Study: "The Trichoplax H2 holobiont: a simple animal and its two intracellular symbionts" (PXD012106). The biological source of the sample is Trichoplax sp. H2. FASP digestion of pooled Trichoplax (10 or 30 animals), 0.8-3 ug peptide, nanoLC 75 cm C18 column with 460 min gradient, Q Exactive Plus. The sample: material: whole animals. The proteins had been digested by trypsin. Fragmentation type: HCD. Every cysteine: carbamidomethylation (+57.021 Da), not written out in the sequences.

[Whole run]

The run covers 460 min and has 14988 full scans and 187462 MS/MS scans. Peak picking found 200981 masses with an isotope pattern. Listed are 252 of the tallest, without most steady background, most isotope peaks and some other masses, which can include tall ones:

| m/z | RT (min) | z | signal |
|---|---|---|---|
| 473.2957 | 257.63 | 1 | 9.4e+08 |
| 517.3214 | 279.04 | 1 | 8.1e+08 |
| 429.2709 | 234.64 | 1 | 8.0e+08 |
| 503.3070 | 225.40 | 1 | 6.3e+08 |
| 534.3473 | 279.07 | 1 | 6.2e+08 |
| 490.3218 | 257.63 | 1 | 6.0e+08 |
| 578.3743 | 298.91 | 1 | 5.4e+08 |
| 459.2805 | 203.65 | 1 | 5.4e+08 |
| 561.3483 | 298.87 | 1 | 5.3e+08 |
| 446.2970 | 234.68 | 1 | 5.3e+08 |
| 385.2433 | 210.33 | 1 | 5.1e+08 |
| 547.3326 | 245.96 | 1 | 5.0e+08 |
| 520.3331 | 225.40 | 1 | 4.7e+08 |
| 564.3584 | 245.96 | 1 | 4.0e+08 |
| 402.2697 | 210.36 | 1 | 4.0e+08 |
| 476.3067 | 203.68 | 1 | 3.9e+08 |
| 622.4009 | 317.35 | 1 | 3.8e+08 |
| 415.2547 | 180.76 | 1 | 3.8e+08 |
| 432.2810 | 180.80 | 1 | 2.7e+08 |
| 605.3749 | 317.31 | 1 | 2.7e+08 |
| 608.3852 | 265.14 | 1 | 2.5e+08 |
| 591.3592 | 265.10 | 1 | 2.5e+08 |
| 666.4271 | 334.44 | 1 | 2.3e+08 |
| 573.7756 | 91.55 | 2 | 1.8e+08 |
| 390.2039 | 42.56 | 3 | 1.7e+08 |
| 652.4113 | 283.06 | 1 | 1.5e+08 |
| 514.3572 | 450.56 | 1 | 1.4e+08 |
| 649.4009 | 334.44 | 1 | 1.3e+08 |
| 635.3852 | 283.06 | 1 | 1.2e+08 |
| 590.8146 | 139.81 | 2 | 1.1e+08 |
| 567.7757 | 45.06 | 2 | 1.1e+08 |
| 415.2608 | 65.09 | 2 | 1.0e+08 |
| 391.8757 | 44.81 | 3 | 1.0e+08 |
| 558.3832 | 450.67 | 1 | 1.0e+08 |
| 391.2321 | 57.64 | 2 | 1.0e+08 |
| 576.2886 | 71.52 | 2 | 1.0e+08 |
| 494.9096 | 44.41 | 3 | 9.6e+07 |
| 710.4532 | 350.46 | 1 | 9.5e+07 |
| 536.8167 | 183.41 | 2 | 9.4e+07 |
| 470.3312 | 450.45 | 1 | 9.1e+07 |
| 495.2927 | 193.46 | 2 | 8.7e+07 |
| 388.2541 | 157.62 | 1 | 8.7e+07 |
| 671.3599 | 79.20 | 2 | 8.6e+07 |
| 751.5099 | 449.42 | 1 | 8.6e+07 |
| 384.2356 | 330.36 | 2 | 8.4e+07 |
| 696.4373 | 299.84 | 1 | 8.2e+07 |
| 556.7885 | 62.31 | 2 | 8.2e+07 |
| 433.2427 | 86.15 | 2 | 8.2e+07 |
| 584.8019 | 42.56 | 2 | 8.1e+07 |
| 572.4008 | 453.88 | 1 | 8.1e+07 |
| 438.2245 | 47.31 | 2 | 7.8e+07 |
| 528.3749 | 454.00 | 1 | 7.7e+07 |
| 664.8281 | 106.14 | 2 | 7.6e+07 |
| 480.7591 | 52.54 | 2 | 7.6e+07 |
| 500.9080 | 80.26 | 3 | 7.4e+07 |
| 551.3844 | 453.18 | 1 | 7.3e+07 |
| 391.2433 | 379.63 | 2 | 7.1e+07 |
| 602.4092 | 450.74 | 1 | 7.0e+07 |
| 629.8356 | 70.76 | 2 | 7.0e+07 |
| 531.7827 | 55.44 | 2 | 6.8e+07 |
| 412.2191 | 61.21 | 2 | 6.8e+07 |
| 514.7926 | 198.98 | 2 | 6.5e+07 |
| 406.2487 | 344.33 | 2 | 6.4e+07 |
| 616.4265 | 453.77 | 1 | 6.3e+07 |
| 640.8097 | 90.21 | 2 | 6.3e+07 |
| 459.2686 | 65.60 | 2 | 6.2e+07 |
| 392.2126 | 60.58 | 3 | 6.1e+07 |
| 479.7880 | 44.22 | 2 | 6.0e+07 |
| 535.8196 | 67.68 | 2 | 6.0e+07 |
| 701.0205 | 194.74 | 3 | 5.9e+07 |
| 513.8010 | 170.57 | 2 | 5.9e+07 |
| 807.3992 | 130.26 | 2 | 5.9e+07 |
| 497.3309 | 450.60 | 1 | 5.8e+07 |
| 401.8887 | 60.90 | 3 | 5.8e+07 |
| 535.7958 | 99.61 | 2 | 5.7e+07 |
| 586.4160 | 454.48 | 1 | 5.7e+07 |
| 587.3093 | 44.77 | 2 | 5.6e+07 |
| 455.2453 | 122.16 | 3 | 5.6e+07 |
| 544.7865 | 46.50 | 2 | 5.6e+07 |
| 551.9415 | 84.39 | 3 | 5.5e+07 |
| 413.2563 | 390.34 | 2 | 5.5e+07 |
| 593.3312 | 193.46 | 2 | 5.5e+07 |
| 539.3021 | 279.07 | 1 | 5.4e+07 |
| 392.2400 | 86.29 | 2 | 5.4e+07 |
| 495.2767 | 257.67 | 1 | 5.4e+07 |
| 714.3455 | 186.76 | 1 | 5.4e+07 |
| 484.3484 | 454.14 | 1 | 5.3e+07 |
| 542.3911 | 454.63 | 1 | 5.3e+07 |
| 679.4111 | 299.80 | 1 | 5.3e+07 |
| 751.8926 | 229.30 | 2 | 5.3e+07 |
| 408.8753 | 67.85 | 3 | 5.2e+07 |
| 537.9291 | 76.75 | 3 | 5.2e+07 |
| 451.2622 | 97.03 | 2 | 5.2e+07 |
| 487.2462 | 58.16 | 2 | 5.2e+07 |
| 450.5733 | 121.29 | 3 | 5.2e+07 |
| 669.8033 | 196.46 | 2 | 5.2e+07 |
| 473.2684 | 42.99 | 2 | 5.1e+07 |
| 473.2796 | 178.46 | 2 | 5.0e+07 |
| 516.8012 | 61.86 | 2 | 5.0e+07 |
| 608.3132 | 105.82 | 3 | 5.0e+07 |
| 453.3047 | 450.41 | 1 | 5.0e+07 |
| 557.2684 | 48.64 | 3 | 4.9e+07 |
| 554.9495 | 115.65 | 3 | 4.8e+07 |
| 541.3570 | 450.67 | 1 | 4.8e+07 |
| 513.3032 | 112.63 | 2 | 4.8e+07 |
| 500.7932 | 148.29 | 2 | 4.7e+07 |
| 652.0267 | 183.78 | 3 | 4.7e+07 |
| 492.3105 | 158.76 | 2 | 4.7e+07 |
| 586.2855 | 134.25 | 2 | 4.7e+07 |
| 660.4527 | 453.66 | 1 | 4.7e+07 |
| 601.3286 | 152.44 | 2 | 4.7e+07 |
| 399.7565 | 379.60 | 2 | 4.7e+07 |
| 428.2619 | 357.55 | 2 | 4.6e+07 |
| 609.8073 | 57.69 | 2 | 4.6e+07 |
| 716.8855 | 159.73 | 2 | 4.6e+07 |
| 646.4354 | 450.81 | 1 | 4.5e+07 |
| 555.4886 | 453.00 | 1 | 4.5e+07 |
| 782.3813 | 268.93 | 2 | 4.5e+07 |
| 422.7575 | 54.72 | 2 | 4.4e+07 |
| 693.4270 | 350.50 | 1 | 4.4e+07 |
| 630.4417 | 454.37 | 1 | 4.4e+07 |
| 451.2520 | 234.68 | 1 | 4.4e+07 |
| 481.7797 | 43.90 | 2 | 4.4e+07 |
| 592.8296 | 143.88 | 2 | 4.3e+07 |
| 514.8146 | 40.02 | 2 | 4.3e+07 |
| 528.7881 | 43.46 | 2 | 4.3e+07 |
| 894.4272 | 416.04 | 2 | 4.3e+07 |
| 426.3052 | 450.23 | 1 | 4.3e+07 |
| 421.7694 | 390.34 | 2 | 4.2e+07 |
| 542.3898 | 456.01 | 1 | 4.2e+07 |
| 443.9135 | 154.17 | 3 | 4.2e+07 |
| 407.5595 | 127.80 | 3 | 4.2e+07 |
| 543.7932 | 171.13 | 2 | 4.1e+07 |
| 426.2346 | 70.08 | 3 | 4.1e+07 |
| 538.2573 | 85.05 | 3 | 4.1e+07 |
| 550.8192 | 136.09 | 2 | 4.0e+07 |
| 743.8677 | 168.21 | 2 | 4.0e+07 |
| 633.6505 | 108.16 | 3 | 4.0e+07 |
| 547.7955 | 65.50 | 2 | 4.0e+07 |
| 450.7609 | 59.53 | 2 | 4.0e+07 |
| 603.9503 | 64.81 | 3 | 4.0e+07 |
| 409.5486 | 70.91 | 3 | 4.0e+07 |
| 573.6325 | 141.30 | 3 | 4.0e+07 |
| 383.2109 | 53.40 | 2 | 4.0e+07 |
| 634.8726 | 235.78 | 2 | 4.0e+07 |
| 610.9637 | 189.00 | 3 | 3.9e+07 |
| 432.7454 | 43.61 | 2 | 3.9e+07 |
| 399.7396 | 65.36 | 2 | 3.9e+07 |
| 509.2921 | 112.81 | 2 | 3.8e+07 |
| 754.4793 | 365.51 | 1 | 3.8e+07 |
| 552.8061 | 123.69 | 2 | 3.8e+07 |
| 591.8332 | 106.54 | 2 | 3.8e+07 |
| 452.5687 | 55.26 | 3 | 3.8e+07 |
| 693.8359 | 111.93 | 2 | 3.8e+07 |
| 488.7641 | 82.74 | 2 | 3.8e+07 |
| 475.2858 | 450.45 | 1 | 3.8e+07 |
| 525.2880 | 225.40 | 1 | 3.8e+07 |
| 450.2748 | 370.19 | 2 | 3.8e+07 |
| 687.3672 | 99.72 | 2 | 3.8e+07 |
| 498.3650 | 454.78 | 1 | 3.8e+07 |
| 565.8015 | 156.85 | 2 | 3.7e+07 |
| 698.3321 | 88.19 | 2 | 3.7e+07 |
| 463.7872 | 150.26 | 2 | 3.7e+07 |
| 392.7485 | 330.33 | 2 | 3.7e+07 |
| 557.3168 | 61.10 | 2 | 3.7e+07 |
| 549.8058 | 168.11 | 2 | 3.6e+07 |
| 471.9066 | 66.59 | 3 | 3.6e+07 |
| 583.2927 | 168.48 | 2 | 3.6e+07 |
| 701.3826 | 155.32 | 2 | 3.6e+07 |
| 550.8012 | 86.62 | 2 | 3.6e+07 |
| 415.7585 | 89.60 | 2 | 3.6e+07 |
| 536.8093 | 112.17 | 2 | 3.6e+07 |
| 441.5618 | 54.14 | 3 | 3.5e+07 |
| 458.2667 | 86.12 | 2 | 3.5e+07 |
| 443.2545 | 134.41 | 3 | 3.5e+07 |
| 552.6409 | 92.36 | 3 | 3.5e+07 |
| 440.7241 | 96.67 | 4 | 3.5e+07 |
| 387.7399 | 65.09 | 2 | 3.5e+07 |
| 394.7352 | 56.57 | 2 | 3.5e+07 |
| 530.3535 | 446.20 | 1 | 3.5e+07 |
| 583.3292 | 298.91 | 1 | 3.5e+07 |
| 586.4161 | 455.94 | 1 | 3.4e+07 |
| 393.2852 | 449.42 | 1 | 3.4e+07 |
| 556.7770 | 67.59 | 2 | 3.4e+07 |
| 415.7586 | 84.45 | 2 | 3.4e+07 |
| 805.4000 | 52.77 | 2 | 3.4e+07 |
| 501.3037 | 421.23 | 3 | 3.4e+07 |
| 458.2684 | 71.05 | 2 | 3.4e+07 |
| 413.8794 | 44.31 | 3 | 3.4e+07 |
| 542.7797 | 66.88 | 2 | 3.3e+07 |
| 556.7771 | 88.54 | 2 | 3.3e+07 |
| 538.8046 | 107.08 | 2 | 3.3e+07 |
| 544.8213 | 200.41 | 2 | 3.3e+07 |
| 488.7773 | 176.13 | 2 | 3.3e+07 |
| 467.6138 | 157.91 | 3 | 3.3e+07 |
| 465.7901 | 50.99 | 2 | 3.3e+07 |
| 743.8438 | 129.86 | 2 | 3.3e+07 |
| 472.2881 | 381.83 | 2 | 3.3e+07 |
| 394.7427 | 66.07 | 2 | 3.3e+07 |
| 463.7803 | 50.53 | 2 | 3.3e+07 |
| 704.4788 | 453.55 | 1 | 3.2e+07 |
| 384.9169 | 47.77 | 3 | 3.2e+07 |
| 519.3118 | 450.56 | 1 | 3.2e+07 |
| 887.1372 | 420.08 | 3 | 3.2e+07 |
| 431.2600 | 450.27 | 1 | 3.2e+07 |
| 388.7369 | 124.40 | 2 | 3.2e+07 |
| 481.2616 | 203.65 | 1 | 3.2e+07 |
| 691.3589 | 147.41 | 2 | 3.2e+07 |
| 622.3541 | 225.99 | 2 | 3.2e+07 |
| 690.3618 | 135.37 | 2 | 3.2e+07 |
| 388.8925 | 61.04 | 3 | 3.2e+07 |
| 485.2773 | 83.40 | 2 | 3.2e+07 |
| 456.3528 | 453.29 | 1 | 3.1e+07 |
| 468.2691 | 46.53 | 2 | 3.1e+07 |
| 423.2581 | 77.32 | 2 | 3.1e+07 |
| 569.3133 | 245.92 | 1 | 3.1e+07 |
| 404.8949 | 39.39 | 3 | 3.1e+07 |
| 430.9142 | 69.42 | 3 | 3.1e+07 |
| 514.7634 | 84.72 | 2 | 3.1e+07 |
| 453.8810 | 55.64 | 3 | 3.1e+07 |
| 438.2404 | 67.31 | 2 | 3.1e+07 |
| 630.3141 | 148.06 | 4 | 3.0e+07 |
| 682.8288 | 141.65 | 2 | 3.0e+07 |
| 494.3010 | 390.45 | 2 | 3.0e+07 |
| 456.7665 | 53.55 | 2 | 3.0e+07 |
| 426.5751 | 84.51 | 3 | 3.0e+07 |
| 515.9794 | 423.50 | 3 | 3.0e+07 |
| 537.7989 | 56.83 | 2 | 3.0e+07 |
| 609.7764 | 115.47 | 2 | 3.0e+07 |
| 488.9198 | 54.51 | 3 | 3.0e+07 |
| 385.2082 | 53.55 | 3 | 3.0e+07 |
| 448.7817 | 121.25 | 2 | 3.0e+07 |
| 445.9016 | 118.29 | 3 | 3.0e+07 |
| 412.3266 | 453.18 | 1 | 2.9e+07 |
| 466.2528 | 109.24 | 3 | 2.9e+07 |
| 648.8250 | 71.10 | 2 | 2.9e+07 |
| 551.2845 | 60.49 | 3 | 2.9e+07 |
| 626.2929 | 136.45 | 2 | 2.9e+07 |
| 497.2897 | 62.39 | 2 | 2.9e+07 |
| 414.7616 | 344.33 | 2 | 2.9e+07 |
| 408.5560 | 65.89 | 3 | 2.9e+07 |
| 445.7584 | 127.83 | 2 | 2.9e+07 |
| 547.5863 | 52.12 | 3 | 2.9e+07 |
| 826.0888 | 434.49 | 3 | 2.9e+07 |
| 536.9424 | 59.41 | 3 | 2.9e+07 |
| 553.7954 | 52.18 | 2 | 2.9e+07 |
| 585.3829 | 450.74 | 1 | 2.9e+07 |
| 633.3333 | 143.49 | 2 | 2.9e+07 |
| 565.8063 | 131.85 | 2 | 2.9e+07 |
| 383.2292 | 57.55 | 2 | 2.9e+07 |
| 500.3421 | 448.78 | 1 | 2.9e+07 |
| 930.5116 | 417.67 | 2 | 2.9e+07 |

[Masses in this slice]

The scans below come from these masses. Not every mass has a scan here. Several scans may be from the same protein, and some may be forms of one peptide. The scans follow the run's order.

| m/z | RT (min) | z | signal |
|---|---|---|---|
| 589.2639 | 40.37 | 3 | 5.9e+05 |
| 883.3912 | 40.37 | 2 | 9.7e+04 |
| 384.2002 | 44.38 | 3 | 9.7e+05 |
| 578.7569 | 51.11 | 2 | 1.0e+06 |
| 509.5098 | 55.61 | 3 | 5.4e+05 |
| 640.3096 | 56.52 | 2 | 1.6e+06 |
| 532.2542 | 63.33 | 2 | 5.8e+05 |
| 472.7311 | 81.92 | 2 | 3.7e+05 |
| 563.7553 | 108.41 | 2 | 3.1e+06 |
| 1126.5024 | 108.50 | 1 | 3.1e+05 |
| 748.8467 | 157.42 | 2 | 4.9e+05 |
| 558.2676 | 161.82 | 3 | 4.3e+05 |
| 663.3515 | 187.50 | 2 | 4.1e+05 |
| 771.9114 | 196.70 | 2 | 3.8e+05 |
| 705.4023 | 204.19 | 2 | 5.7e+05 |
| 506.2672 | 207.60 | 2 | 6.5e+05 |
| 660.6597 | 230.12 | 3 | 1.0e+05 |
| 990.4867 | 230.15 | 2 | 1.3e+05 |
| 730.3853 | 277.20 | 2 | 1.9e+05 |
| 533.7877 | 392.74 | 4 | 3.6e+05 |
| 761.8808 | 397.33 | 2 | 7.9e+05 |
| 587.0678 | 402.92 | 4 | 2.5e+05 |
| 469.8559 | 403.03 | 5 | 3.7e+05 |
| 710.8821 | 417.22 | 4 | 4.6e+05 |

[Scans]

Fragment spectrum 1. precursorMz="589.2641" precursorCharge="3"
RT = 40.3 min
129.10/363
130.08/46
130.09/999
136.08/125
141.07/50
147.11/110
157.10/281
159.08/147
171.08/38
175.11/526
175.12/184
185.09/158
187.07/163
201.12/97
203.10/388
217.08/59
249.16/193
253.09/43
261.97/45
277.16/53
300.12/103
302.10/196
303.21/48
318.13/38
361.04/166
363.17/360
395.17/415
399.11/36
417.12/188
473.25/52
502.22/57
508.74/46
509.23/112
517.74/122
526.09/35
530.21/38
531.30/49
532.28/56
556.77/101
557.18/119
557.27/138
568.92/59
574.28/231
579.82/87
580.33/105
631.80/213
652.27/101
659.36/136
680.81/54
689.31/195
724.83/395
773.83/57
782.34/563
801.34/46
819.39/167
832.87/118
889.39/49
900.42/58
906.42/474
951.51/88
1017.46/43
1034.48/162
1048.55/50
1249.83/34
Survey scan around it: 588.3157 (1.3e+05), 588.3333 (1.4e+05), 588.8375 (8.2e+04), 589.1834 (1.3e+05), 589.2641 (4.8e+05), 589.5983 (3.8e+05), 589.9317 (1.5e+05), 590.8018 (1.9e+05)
Matched peaks: y1 = 175.12, y2 = 303.21, y4 = 531.30, y5 = 659.36, y6 = 819.39, y7 = 906.42, y8 = 1034.48, y8^2+ = 517.74, y9^2+ = 574.28, y10^2+ = 631.80, y11^2+ = 689.31, y12^2+ = 724.83, y13^2+ = 782.34, y14^2+ = 832.87, b2 = 203.10, b3 = 318.13, y7-17 = 889.39, y8-17 = 1017.46, y8-18^2+ = 508.74, y8-17^2+ = 509.23, y11-17^2+ = 680.81, y13-17^2+ = 773.83, b2-18 = 185.09, b3-18 = 300.12, a2 = 175.11, int. DA-28 = 159.08, int. DA = 187.07, int. TD = 217.08, int. DAD = 302.10, int. DADD = 417.12
Leading candidate: TTDADDLQSCQNNKR
Certainty: very strong
Source protein: Katanin p80 WD40 repeat-containing subunit B1 (KATNB1, B3RIM3, Trichoplax adhaerens)

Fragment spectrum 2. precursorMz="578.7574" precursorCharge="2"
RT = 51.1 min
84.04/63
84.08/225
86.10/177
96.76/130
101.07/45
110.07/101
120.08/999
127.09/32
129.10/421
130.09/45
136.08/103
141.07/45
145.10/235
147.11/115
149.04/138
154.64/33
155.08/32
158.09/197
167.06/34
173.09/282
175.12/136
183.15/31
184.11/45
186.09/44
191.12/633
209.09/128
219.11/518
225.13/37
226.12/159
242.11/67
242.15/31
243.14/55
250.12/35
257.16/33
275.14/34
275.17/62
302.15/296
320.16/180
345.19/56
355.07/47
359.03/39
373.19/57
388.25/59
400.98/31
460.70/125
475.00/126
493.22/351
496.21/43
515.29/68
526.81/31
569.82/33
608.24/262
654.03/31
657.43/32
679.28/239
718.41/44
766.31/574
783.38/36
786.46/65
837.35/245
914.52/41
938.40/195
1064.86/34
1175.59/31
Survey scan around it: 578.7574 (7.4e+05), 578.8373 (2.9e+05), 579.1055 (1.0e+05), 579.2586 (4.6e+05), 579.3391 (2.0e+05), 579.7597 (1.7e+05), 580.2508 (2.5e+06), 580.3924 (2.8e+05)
Matched peaks: y1 = 175.12, y4 = 493.22, y5 = 608.24, y6 = 679.28, y7 = 766.31, y8 = 837.35, y9 = 938.40, b2 = 219.11, b3 = 320.16, y1-17 = 158.09, y9-18^2+ = 460.70, y10-18^2+ = 496.21, b3-18 = 302.15, b4-18 = 373.19, a2 = 191.12, int. AT-28 = 145.10, int. AT-18 = 155.08, int. AT = 173.09, immonium F = 120.08
Leading candidate: FATASADGTCR
Certainty: very strong
Source protein: Dynein assembly factor with WD repeat domains 1 (TRIADDRAFT_49686, B3RLL7, Trichoplax adhaerens)

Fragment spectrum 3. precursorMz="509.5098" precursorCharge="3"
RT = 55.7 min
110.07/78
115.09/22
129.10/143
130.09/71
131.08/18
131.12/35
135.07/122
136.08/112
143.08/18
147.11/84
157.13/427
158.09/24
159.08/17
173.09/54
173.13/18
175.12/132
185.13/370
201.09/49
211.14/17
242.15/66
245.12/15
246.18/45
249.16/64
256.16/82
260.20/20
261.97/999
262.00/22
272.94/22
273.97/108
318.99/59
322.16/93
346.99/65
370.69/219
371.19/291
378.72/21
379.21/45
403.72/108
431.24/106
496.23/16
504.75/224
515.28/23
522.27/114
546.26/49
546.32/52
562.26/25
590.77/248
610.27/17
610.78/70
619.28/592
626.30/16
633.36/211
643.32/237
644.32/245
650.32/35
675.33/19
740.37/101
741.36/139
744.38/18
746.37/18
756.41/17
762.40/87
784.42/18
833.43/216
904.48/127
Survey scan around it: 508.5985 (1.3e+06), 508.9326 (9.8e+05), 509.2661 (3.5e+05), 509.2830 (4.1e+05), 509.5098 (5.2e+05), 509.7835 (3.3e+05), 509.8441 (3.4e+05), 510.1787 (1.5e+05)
Matched peaks: no ion series assigned
Leading candidate: no reliable match

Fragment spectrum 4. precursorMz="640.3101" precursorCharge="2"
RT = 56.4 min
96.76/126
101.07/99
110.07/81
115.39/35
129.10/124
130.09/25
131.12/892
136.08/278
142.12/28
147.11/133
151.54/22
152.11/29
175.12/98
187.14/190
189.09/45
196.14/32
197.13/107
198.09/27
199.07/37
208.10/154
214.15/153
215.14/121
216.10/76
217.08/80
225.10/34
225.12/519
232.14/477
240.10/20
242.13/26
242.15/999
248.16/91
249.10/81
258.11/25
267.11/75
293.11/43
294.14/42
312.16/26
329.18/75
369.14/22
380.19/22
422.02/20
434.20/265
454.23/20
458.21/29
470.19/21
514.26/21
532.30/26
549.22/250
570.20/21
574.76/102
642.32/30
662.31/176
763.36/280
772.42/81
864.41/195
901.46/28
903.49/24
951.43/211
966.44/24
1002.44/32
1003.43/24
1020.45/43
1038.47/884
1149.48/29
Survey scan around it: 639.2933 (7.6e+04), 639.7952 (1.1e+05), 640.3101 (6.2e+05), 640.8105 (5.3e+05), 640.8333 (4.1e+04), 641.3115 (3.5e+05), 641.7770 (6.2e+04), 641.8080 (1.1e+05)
Matched peaks: no ion series assigned
Leading candidate: not identified

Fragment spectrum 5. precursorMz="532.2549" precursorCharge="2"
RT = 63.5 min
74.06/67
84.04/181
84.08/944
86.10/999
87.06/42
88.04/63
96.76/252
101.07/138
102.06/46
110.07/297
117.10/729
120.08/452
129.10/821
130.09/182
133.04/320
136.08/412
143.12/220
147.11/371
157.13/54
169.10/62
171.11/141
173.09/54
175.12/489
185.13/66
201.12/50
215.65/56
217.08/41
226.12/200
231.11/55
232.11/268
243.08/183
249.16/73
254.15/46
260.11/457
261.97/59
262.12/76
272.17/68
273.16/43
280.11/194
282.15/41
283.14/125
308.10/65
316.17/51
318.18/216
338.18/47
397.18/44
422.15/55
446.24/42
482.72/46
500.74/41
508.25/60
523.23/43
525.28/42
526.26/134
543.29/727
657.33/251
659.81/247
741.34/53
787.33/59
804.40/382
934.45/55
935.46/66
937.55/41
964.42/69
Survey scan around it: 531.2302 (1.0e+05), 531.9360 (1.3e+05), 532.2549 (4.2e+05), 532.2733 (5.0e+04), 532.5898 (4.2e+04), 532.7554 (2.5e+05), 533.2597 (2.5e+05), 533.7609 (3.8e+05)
Matched peaks: y1 = 147.11, y3 = 318.18, y4 = 446.24, y5 = 543.29, y6 = 657.33, y7 = 804.40, y8 = 964.42, y8^2+ = 482.72, b2 = 260.11, y1-18 = 129.10, y1-17 = 130.09, y5-17 = 526.26, a2 = 232.11, int. PQG = 283.14, int. NPQG = 397.18, int. CFN = 422.15, immonium Q-17 = 84.04, immonium K-17 = 84.08, immonium N = 87.06, immonium Q = 101.07, immonium F = 120.08, immonium C(cam) = 133.04
Leading candidate: VCFNPQGNK
Certainty: very strong
Source protein: Dynein assembly factor with WD repeat domains 1 (TRIADDRAFT_49686, B3RLL7, Trichoplax adhaerens)

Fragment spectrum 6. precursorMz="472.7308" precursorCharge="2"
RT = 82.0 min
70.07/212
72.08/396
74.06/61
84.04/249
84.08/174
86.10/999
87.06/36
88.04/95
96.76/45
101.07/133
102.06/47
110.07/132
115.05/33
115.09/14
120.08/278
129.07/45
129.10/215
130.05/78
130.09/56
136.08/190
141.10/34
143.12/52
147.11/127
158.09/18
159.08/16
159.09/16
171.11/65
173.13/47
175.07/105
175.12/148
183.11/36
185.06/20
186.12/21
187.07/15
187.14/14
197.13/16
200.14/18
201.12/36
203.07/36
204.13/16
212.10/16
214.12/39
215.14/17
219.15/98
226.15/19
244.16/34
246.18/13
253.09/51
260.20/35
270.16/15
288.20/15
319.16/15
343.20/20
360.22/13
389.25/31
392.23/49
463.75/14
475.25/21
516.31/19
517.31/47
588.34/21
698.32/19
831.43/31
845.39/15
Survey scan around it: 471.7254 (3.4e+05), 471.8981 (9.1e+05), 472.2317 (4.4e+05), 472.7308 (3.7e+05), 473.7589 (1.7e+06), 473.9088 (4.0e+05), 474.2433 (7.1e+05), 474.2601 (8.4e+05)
Matched peaks: y1 = 147.11, y5 = 698.32, y6 = 845.39, y1-18 = 129.10, y1-17 = 130.09, a2 = 219.15, immonium V = 72.08, immonium E-18 = 84.04, immonium K-17 = 84.08, immonium Q = 101.07, immonium E = 102.06, immonium F = 120.08
Leading candidate: VFM[Oxidation]QEFK
Certainty: weak
Source protein: Arp2/3 complex 34 kDa subunit (TRIADDRAFT_50117, B3RQR0, Trichoplax adhaerens), if the peptide is right

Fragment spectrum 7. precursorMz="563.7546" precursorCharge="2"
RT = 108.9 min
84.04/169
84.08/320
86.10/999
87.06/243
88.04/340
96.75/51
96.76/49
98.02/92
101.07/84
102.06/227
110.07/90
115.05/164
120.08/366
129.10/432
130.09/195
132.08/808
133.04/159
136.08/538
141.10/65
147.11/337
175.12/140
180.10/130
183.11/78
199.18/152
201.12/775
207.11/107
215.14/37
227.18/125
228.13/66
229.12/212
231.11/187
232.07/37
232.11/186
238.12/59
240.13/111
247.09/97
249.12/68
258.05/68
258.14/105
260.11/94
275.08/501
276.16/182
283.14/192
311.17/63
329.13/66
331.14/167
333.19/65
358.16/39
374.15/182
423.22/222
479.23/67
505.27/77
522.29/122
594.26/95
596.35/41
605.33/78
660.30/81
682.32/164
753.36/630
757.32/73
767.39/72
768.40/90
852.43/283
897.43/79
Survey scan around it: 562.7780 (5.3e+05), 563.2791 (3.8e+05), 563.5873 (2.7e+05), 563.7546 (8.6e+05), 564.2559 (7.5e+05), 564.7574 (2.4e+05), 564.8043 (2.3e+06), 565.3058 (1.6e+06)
Matched peaks: y1 = 147.11, y2 = 276.16, y3 = 423.22, y4 = 522.29, y5 = 682.32, y6 = 753.36, y7 = 852.43, b2 = 275.08, b3 = 374.15, y1-18 = 129.10, y1-17 = 130.09, y2-18 = 258.14, y4-17 = 505.27, b2-17 = 258.05, a1 = 87.06, a2 = 247.09, int. CVA = 331.14, immonium E-18 = 84.04, immonium K-17 = 84.08, immonium E = 102.06, immonium F = 120.08, immonium C(cam) = 133.04
Leading candidate: NCVACVFEK
Certainty: very strong
Source protein: Arp2/3 complex 34 kDa subunit (TRIADDRAFT_50117, B3RQR0, Trichoplax adhaerens)

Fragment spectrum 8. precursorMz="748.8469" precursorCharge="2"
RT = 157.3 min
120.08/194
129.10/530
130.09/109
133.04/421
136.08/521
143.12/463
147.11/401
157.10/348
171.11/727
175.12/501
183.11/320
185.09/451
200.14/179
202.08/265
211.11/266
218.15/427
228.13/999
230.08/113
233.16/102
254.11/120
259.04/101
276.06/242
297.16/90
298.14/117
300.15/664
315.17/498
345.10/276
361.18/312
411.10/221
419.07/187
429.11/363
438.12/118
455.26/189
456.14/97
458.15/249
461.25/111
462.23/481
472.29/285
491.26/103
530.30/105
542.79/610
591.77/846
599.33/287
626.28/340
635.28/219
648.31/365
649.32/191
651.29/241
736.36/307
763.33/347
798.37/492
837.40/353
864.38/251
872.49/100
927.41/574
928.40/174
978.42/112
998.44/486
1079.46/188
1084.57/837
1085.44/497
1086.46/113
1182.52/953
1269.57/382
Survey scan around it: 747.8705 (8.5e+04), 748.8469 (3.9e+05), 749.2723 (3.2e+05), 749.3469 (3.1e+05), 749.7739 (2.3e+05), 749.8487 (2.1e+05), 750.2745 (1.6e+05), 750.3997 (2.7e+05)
Matched peaks: y1 = 147.11, y2 = 218.15, y4 = 491.26, y5 = 651.29, y6 = 798.37, y7 = 927.41, y8 = 998.44, y10 = 1182.52, y10^2+ = 591.77, y11 = 1269.57, y11^2+ = 635.28, b2 = 228.13, b3 = 315.17, y1-18 = 129.10, y1-17 = 130.09, y11-18^2+ = 626.28, b2-17 = 211.11, b3-18 = 297.16, b3-17 = 298.14, a2 = 200.14, immonium F = 120.08, immonium C(cam) = 133.04
Leading candidate: LNSPSAEFCCIAK
Certainty: very strong
Source protein: gamma-glutamylcyclotransferase (TRIADDRAFT_20381, B3RJ36, Trichoplax adhaerens)

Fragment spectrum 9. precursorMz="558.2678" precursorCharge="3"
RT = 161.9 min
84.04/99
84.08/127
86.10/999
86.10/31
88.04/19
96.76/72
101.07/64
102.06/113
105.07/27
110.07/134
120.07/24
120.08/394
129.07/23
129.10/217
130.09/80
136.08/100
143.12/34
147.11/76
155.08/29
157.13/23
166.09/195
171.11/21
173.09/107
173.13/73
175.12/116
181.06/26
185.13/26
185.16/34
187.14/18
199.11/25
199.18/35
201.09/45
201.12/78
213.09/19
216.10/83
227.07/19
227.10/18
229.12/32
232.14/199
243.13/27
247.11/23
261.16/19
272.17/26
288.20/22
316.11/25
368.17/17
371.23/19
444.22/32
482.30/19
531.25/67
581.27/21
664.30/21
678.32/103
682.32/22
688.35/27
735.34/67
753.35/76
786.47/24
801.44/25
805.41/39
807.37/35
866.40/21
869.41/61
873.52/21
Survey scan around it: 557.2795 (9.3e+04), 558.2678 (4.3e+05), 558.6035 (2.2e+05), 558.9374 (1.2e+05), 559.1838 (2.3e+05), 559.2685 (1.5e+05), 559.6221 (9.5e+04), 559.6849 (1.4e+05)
Matched peaks: y1 = 175.12, y2 = 232.14, y4 = 444.22, y5 = 531.25, y6 = 678.32, y7 = 807.37, b6 = 581.27, b7 = 682.32, b8 = 753.35, b7-18 = 664.30, b8-18 = 735.34, b8-18^2+ = 368.17, int. GI-28 = 143.12, int. TA-18 = 155.08, int. AI-28 = 157.13, int. GI = 171.11, int. TA = 173.09, int. AI = 185.13, int. PD = 213.09, int. IE = 243.13, immonium E-18 = 84.04, immonium L/I = 86.10, immonium D = 88.04, immonium E = 102.06, immonium H = 110.07, immonium F = 120.08
Leading candidate: GHTDGITAIEFSPDGR
Certainty: very strong
Source protein: Katanin p80 WD40 repeat-containing subunit B1 (KATNB1, B3RIM3, Trichoplax adhaerens)

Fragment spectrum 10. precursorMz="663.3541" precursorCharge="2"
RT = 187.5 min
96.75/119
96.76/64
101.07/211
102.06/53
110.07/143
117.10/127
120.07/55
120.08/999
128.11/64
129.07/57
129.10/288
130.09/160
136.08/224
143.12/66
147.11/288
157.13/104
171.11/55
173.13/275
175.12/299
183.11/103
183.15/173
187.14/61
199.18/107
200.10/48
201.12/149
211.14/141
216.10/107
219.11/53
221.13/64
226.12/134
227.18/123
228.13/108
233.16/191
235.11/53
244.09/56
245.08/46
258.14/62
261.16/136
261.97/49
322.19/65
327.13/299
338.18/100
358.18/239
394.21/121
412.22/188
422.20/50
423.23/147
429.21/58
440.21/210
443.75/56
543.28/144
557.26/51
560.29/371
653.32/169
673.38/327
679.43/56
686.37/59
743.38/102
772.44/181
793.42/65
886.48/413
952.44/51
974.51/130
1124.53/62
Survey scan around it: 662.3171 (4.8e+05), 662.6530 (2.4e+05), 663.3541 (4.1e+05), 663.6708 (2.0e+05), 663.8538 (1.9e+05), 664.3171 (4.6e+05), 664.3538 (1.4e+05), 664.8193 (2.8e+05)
Matched peaks: y1 = 175.12, y2 = 322.19, y3 = 423.23, y4 = 560.29, y5 = 673.38, y6 = 772.44, y7 = 886.48, y7^2+ = 443.75, b3 = 327.13, b4 = 440.21, b6 = 653.32, b4-18 = 422.20, a4 = 412.22, immonium Q = 101.07, immonium H = 110.07, immonium F = 120.08
Leading candidate: [Gln->pyro-Glu]-QNTINVIHTFR
Certainty: very strong
Source protein: Arp2/3 complex 34 kDa subunit (TRIADDRAFT_50117, B3RQR0, Trichoplax adhaerens)

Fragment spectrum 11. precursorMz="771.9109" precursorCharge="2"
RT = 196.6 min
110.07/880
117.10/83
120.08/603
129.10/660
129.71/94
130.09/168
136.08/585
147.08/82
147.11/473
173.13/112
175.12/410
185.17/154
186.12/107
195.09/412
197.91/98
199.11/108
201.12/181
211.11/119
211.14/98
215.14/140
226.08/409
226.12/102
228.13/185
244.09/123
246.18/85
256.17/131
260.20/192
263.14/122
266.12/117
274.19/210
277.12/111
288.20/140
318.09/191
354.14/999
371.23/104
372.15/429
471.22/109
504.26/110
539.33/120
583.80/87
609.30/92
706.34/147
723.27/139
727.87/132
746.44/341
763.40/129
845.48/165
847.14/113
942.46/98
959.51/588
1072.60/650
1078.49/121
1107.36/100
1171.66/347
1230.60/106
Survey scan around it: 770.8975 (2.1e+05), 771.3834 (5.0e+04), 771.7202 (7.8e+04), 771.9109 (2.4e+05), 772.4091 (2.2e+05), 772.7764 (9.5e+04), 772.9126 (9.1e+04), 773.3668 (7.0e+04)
Matched peaks: y1 = 175.12, y2 = 288.20, y7 = 845.48, y8 = 959.51, y9 = 1072.60, y10 = 1171.66, b2 = 244.09, b3 = 372.15, b4 = 471.22, b2-18 = 226.08, b3-18 = 354.14, prec-17^2+ = 763.40
Leading candidate: ENQVLNEESIVLR
Certainty: very strong
Source protein: AAA+ ATPase domain-containing protein (TRIADDRAFT_33038, B3SBZ0, Trichoplax adhaerens)

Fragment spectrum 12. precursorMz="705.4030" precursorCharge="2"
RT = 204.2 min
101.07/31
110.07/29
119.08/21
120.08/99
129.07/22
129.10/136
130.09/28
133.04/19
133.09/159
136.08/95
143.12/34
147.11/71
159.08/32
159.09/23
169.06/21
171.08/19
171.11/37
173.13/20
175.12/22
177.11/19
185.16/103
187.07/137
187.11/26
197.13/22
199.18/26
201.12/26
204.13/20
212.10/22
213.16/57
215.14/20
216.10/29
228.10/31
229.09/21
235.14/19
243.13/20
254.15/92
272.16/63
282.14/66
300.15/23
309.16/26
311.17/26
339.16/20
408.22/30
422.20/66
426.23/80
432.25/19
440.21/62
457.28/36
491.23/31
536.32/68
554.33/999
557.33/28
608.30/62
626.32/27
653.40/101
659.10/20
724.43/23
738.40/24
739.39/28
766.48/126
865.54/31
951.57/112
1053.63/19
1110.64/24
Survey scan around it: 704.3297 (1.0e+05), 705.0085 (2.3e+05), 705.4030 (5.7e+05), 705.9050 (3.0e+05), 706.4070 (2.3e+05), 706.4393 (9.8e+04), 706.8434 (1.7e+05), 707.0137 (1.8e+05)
Matched peaks: y1 = 147.11, y4 = 457.28, y5 = 554.33, y6 = 653.40, y7 = 766.48, y8 = 865.54, y10 = 1053.63, y11 = 1110.64, b2 = 187.07, b3 = 300.15, y1-18 = 129.10, y1-17 = 130.09, b2-18 = 169.06, b3-18 = 282.14, b4-18 = 339.16, b5-18 = 440.21, b7-18 = 626.32, b8-18 = 739.39, a2 = 159.08, a3 = 272.16, int. GI-28 = 143.12, int. GI = 171.11, int. VL-28 = 185.16, int. SV = 187.11, int. VP = 197.13, int. PN = 212.10, int. VL = 213.16, int. PPN = 309.16, int. PNV = 311.17, int. VPPN = 408.22
Leading candidate: EGIGTSVLVPPNVK
Certainty: very strong
Source protein: AAA+ ATPase domain-containing protein (TRIADDRAFT_33038, B3SBZ0, Trichoplax adhaerens)

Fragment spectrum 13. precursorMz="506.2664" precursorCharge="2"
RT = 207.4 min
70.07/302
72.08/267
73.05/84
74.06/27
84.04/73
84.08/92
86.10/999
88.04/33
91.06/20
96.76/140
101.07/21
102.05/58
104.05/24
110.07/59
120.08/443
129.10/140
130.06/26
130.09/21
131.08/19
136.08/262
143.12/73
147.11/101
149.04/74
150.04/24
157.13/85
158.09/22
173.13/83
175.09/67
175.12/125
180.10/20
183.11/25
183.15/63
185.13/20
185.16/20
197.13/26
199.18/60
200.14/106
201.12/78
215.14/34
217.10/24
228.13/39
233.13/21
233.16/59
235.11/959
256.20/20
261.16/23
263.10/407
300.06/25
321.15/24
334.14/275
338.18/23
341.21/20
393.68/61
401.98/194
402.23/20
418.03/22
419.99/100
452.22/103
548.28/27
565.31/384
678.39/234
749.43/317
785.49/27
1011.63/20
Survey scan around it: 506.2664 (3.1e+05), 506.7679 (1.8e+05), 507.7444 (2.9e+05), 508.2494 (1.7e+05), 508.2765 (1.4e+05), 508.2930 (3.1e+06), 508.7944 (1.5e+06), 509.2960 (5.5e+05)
Matched peaks: y1 = 175.12, y2 = 338.18, y3 = 452.22, y4 = 565.31, y5 = 678.39, y6 = 749.43, b2 = 263.10, b3 = 334.14, y1-17 = 158.09, y2-17 = 321.15, y4-17 = 548.28, a1 = 88.04, a2 = 235.11, int. AI-28 = 157.13, int. AI = 185.13, int. IN-28 = 200.14, int. IN = 228.13, int. IIN = 341.21, immonium L/I = 86.10, immonium F = 120.08, immonium Y = 136.08
Leading candidate: DFAIINYR
Certainty: very strong
Source protein: Arp2/3 complex 34 kDa subunit (TRIADDRAFT_50117, B3RQR0, Trichoplax adhaerens)

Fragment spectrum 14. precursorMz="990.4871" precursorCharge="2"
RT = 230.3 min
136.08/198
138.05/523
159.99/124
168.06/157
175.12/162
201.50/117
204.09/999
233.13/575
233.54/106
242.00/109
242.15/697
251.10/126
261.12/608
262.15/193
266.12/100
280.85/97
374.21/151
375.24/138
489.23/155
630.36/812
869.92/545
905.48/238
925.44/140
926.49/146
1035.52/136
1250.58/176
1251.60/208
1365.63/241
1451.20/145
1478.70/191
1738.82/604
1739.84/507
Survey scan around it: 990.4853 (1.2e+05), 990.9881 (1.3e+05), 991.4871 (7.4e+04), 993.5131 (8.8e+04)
Matched peaks: y1 = 175.12, y2 = 262.15, y3 = 375.24, y6 = 630.36, y8 = 905.48, y11 = 1250.58, y12 = 1365.63, y13 = 1478.70, y15 = 1738.82, y15^2+ = 869.92, b2 = 242.15, y16-17^2+ = 925.44, int. PY-28 = 233.13, int. PY = 261.12, int. PYI = 374.21, int. PYID = 489.23, immonium Y = 136.08
Leading candidate: IQPYIDSEEFQPSAISR
Certainty: very strong
Source protein: AAA+ ATPase domain-containing protein (TRIADDRAFT_33038, B3SBZ0, Trichoplax adhaerens)

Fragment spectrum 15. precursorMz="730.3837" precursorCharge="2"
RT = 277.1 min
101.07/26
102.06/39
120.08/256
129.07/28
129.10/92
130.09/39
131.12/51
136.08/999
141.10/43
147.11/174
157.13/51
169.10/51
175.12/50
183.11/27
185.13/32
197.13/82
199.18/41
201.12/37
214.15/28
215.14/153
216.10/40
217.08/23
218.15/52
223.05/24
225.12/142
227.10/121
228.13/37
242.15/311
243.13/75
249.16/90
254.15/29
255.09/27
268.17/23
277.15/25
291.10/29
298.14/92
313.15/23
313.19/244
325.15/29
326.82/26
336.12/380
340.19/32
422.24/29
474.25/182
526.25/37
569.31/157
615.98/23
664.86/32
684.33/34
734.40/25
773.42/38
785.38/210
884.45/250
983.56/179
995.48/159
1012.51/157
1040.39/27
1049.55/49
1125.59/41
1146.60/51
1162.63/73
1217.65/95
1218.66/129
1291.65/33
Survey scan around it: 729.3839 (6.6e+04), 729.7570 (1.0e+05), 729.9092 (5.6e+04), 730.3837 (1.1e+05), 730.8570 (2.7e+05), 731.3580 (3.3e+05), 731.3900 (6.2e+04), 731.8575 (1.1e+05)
Matched peaks: y1 = 147.11, y4 = 474.25, y6 = 734.40, y9 = 1049.55, y10 = 1162.63, b2 = 169.10, b3 = 298.14, b5 = 526.25, y1-18 = 129.10, y1-17 = 130.09, a2 = 141.10, immonium E = 102.06, immonium F = 120.08
Leading candidate: APEIDLSLFPTEK
Certainty: moderate
Source protein: Katanin p80 WD40 repeat-containing subunit B1 (KATNB1, B3RIM3, Trichoplax adhaerens), if the peptide is right

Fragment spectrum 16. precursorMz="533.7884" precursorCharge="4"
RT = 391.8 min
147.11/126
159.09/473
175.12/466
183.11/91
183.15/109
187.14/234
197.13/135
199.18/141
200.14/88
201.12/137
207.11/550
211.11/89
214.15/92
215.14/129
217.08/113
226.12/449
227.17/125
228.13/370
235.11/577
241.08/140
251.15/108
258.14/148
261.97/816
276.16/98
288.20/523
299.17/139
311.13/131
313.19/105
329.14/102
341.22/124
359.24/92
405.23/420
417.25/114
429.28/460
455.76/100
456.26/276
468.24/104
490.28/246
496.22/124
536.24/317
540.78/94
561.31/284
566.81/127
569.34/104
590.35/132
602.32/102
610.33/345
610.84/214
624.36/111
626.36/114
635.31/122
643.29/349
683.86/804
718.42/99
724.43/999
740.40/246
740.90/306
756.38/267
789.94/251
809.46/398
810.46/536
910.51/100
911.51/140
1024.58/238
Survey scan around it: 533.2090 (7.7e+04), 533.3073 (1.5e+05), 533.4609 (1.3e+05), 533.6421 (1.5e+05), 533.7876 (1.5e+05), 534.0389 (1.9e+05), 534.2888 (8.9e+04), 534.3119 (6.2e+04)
Matched peaks: y1 = 175.12, y2 = 288.20, y3 = 417.25, y6 = 724.43, y9^2+ = 566.81, y10^2+ = 610.33, y11^2+ = 683.86, y12^2+ = 740.40, y13^2+ = 789.94, b3 = 329.14, b2-17 = 241.08, b3-18 = 311.13, b5-18 = 536.24, b6-18 = 635.31, int. QVL = 341.22, int. SHRD = 496.22, y12^2+ isotope = 740.90
Leading candidate: QEAPQVLFSHRDPPLELR
Certainty: very strong
Source protein: Arp2/3 complex 34 kDa subunit (TRIADDRAFT_50117, B3RQR0, Trichoplax adhaerens)

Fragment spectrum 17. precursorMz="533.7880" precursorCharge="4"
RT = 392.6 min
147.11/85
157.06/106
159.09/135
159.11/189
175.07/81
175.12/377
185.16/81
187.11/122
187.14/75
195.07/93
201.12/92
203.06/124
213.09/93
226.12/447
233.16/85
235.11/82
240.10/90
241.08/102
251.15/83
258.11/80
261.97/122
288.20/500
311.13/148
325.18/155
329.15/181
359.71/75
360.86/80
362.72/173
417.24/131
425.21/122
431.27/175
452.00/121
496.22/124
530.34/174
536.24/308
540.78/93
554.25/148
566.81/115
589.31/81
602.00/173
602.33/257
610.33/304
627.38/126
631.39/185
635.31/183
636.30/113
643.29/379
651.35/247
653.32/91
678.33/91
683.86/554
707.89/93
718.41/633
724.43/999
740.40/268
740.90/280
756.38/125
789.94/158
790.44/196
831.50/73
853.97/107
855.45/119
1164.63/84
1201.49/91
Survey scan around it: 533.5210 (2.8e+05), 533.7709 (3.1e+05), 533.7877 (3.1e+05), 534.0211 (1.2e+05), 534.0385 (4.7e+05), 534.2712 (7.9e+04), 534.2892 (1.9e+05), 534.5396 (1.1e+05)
The same precursor as scan 16. Shared peaks include scan 16's y2, y3, y6, y9^2+, y10^2+, y11^2+, y12^2+ and y13^2+.
Matched peaks: y1 = 175.12, y2 = 288.20, y3 = 417.24, y4 = 530.34, y5 = 627.38, y6 = 724.43, y6^2+ = 362.72, y9^2+ = 566.81, y10^2+ = 610.33, y11^2+ = 683.86, y12^2+ = 740.40, y13^2+ = 789.94, y14^2+ = 853.97, y15^3+ = 602.00, b2 = 258.11, b3 = 329.15, b5 = 554.25, b6 = 653.32, b2-18 = 240.10, b2-17 = 241.08, b3-18 = 311.13, b5-18 = 536.24, b6-18 = 635.31, b6-17 = 636.30, int. DP = 213.09, int. PQ = 226.12, int. FS = 235.11, int. PQV = 325.18, int. SHRD = 496.22, y15^3+ isotope = 602.33, y12^2+ isotope = 740.90, y13^2+ isotope = 790.44
Leading candidate: QEAPQVLFSHRDPPLELR
Certainty: very strong
Source protein: Arp2/3 complex 34 kDa subunit (TRIADDRAFT_50117, B3RQR0, Trichoplax adhaerens)

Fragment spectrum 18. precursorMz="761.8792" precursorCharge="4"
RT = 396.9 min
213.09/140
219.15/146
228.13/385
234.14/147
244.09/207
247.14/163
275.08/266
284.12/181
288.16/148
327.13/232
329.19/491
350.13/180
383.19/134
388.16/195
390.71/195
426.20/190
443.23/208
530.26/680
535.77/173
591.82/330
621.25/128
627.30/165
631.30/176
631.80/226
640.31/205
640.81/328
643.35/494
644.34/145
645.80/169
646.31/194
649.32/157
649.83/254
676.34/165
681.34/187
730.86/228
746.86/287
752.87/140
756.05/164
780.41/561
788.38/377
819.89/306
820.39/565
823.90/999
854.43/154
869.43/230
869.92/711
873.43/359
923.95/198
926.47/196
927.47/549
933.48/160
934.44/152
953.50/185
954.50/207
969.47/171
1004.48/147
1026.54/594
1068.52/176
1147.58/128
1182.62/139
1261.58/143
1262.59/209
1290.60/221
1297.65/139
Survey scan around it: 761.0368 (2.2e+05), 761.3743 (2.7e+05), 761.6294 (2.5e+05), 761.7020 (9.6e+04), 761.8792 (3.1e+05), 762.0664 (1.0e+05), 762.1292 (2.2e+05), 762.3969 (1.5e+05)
Matched peaks: y3 = 329.19, y4 = 443.23, y5 = 530.26, y6 = 643.35, y7 = 780.41, y7^2+ = 390.71, y8 = 927.47, y9 = 1026.54, y11 = 1182.62, y11^2+ = 591.82, y13^2+ = 730.86, y14^2+ = 788.38, y15^2+ = 823.90, y17^2+ = 923.95, b2 = 228.13, b8 = 854.43, b9 = 953.50, b10 = 1068.52, b12^2+ = 649.32, b4-17 = 426.20, b12-18^2+ = 640.31, b12-17^2+ = 640.81, int. PD = 213.09, int. VF-28 = 219.15, int. DQ = 244.09, int. VF = 247.14, int. PDA = 284.12, int. ADY = 350.13, int. PDAV = 383.19, b12^2+ isotope = 649.83, b9 isotope = 954.50
Leading candidate: LNSQKPDAVDQTVADYDGVVFHISNPGR at M+2
Certainty: very strong
Source protein: Arp2/3 complex 34 kDa subunit (TRIADDRAFT_50117, B3RQR0, Trichoplax adhaerens)

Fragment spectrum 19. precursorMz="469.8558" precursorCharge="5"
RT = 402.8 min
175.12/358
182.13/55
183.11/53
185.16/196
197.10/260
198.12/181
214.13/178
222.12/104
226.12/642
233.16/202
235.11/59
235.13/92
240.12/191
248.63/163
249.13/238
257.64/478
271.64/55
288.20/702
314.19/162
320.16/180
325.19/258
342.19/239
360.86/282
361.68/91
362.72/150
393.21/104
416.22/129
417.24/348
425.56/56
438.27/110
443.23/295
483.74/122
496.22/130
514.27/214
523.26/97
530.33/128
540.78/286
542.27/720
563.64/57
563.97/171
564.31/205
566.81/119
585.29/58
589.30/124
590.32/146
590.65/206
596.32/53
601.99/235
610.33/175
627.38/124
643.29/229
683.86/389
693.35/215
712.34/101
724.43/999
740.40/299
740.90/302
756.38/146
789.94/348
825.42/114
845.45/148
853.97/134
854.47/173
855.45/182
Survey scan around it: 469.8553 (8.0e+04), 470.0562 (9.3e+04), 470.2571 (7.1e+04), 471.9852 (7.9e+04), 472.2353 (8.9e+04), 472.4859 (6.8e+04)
Against scan 16, this peptide measures about 213.12 Da heavier. Shared peaks include scan 16's y2, y3, y6, y9^2+, y10^2+, y11^2+, y12^2+ and y13^2+. Shifted by that mass: scan 16's b3 to 542.27 (b5 here).
Matched peaks: y1 = 175.12, y2 = 288.20, y3 = 417.24, y4 = 530.33, y5 = 627.38, y5^2+ = 314.19, y6 = 724.43, y6^2+ = 362.72, y9^2+ = 566.81, y10^2+ = 610.33, y11^2+ = 683.86, y12^2+ = 740.40, y13^2+ = 789.94, y14^2+ = 853.97, y15^3+ = 601.99, b2 = 214.13, b3 = 342.19, b5 = 542.27, b5^2+ = 271.64, b6^2+ = 320.16, y14-17^2+ = 845.45, b2-17 = 197.10, a5 = 514.27, int. PQ-28 = 198.12, int. PQ = 226.12, int. FS = 235.11, int. PQV = 325.19, int. PQVL = 438.27, int. SHRD = 496.22, y12^2+ isotope = 740.90, y14^2+ isotope = 854.47
Leading candidate: GRQEAPQVLFSHRDPPLELR
Certainty: very strong
Source protein: Arp2/3 complex 34 kDa subunit (TRIADDRAFT_50117, B3RQR0, Trichoplax adhaerens)

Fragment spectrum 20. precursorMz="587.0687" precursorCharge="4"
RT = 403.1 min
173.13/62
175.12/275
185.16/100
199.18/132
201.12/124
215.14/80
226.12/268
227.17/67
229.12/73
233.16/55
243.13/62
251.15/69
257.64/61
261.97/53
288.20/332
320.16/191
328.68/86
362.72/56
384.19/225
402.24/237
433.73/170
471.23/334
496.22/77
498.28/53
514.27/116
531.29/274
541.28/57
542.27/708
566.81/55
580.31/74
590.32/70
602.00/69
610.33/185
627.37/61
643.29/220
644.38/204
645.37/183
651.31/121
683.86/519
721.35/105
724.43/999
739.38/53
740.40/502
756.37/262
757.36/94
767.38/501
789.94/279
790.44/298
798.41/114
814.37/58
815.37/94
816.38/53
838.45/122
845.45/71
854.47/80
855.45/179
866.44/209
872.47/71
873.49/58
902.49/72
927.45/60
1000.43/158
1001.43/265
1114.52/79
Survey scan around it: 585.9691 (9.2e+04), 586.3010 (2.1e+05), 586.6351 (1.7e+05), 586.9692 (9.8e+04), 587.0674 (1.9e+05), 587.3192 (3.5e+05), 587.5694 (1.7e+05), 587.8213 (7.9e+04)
Same neutral mass as scan 19, at another charge and at about the same time. The peaks in common include scan 19's y6, y6^2+, y9^2+, y10^2+, y11^2+, y12^2+, y13^2+ and y15^3+.
Matched peaks: y1 = 175.12, y2 = 288.20, y5 = 627.37, y6 = 724.43, y6^2+ = 362.72, y8^2+ = 498.28, y9^2+ = 566.81, y10^2+ = 610.33, y11^2+ = 683.86, y12^2+ = 740.40, y13^2+ = 789.94, y15^2+ = 902.49, y15^3+ = 602.00, b4 = 471.23, b5 = 542.27, b6^2+ = 320.16, b7 = 767.38, b7^2+ = 384.19, b8 = 866.44, b8^2+ = 433.73, b14^3+ = 541.28, y14-17^2+ = 845.45, a5 = 514.27, a7 = 739.38, a8 = 838.45, int. LE-28 = 215.14, int. PQ = 226.12, int. LE = 243.13, int. SHRD = 496.22, y13^2+ isotope = 790.44
Leading candidate: GRQEAPQVLFSHRDPPLELR
Certainty: very strong
Source protein: Arp2/3 complex 34 kDa subunit (TRIADDRAFT_50117, B3RQR0, Trichoplax adhaerens)

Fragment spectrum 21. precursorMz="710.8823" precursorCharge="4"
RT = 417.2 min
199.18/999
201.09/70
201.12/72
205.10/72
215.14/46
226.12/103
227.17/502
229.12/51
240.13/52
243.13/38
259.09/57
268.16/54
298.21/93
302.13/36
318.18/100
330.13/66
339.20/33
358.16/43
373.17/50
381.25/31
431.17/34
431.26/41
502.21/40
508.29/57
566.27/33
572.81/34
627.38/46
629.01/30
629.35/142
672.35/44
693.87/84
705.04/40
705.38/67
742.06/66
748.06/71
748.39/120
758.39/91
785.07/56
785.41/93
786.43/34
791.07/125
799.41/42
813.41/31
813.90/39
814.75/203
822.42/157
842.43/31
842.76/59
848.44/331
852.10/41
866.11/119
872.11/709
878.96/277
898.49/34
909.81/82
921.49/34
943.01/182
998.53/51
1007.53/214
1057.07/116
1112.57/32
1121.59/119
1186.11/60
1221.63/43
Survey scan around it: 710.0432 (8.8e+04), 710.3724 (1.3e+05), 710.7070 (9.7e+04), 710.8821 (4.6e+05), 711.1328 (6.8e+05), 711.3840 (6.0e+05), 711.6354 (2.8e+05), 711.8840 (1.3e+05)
Matched peaks: y5 = 627.38, y8^2+ = 508.29, y9^2+ = 572.81, y10^2+ = 629.35, y11^2+ = 693.87, y12^2+ = 758.39, y13^2+ = 822.42, y14^2+ = 878.96, y15^2+ = 943.01, y15^3+ = 629.01, y16^2+ = 1007.53, y17^2+ = 1057.07, y17^3+ = 705.04, y18^2+ = 1121.59, y18^3+ = 748.06, y19^2+ = 1186.11, y19^3+ = 791.07, y20^2+ = 1221.63, y20^3+ = 814.75, y21^3+ = 848.44, y22^3+ = 872.11, y23^3+ = 909.81, b2 = 227.17, b3 = 298.21, y8-17 = 998.53, y13-18^2+ = 813.41, y13-17^2+ = 813.90, y18-18^2+ = 1112.57, b4-18 = 381.25, a2 = 199.18, int. AE = 201.09, int. EV-28 = 201.12, int. EL-28 = 215.14, int. EV = 229.12, int. EL = 243.13, int. EE = 259.09, int. TAE = 302.13, int. AEE = 330.13, int. EEV = 358.16, int. ATAE = 373.17, int. TAEE = 431.17, y17^3+ isotope = 705.38, y18^3+ isotope = 748.39
Leading candidate: LLATAEEVEKLQEELETMRPLLER
Certainty: very strong
Source protein: AAA+ ATPase domain-containing protein (TRIADDRAFT_33038, B3SBZ0, Trichoplax adhaerens)

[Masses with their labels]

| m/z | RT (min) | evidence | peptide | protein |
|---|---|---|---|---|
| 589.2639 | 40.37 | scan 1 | TTDADDLQSCQNNKR | KATNB1 |
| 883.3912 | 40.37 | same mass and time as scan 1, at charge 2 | TTDADDLQSCQNNKR | KATNB1 |
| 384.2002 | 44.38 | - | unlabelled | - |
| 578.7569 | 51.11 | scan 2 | FATASADGTCR | Dynein assembly factor with WD repeat domains 1 (B3RLL7) |
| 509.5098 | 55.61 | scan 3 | unlabelled | - |
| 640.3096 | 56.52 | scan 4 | unlabelled | - |
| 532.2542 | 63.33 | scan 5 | VCFNPQGNK | Dynein assembly factor with WD repeat domains 1 (B3RLL7) |
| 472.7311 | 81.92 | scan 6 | VFM[Oxidation]QEFK (uncertain) | Arp2/3 complex 34 kDa subunit (B3RQR0), if the peptide is right |
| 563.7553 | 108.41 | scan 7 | NCVACVFEK | Arp2/3 complex 34 kDa subunit (B3RQR0) |
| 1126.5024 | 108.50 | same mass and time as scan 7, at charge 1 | NCVACVFEK | Arp2/3 complex 34 kDa subunit (B3RQR0) |
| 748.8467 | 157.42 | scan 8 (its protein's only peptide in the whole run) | LNSPSAEFCCIAK | gamma-glutamylcyclotransferase (B3RJ36) (rests on one peptide) |
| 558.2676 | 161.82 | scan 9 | GHTDGITAIEFSPDGR | KATNB1 |
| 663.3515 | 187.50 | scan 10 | [Gln->pyro-Glu]-QNTINVIHTFR | Arp2/3 complex 34 kDa subunit (B3RQR0) |
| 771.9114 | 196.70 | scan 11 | ENQVLNEESIVLR | AAA+ ATPase domain-containing protein (B3SBZ0) |
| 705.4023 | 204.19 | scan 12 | EGIGTSVLVPPNVK | AAA+ ATPase domain-containing protein (B3SBZ0) |
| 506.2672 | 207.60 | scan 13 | DFAIINYR | Arp2/3 complex 34 kDa subunit (B3RQR0) |
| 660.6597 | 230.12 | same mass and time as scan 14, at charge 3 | IQPYIDSEEFQPSAISR | AAA+ ATPase domain-containing protein (B3SBZ0) |
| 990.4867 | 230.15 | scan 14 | IQPYIDSEEFQPSAISR | AAA+ ATPase domain-containing protein (B3SBZ0) |
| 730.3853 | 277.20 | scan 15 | APEIDLSLFPTEK (uncertain) | KATNB1, if the peptide is right |
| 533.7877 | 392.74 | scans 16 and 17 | QEAPQVLFSHRDPPLELR | Arp2/3 complex 34 kDa subunit (B3RQR0) |
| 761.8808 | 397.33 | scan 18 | LNSQKPDAVDQTVADYDGVVFHISNPGR at M+2 | Arp2/3 complex 34 kDa subunit (B3RQR0) |
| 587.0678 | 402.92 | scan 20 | GRQEAPQVLFSHRDPPLELR | Arp2/3 complex 34 kDa subunit (B3RQR0) |
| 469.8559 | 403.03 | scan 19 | GRQEAPQVLFSHRDPPLELR | Arp2/3 complex 34 kDa subunit (B3RQR0) |
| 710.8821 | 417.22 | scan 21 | LLATAEEVEKLQEELETMRPLLER | AAA+ ATPase domain-containing protein (B3SBZ0) |

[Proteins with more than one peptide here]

- Scans 1 and 9: 2 peptides of Katanin p80 WD40 repeat-containing subunit B1 (KATNB1, B3RIM3, Trichoplax adhaerens). These scans cover residues 146-161 and 379-393 of its 603 residues. Scan 15 may belong here too.
- Scans 2 and 5: 2 peptides of Dynein assembly factor with WD repeat domains 1 (TRIADDRAFT_49686, B3RLL7, Trichoplax adhaerens). These scans cover residues 318-328 and 351-359 of its 415 residues.
- Scans 7, 10, 13, 16, 17, 18, 19 and 20: 6 peptides of Arp2/3 complex 34 kDa subunit (TRIADDRAFT_50117, B3RQR0, Trichoplax adhaerens). These scans cover residues 19-46, 115-123, 140-147, 191-210 and 238-248 of its 299 residues. Scan 6 may belong here too.
- Scans 11, 12, 14 and 21: 4 peptides of AAA+ ATPase domain-containing protein (TRIADDRAFT_33038, B3SBZ0, Trichoplax adhaerens). These scans cover residues 137-150, 1676-1688, 2730-2753 and 2903-2919 of its 4155 residues.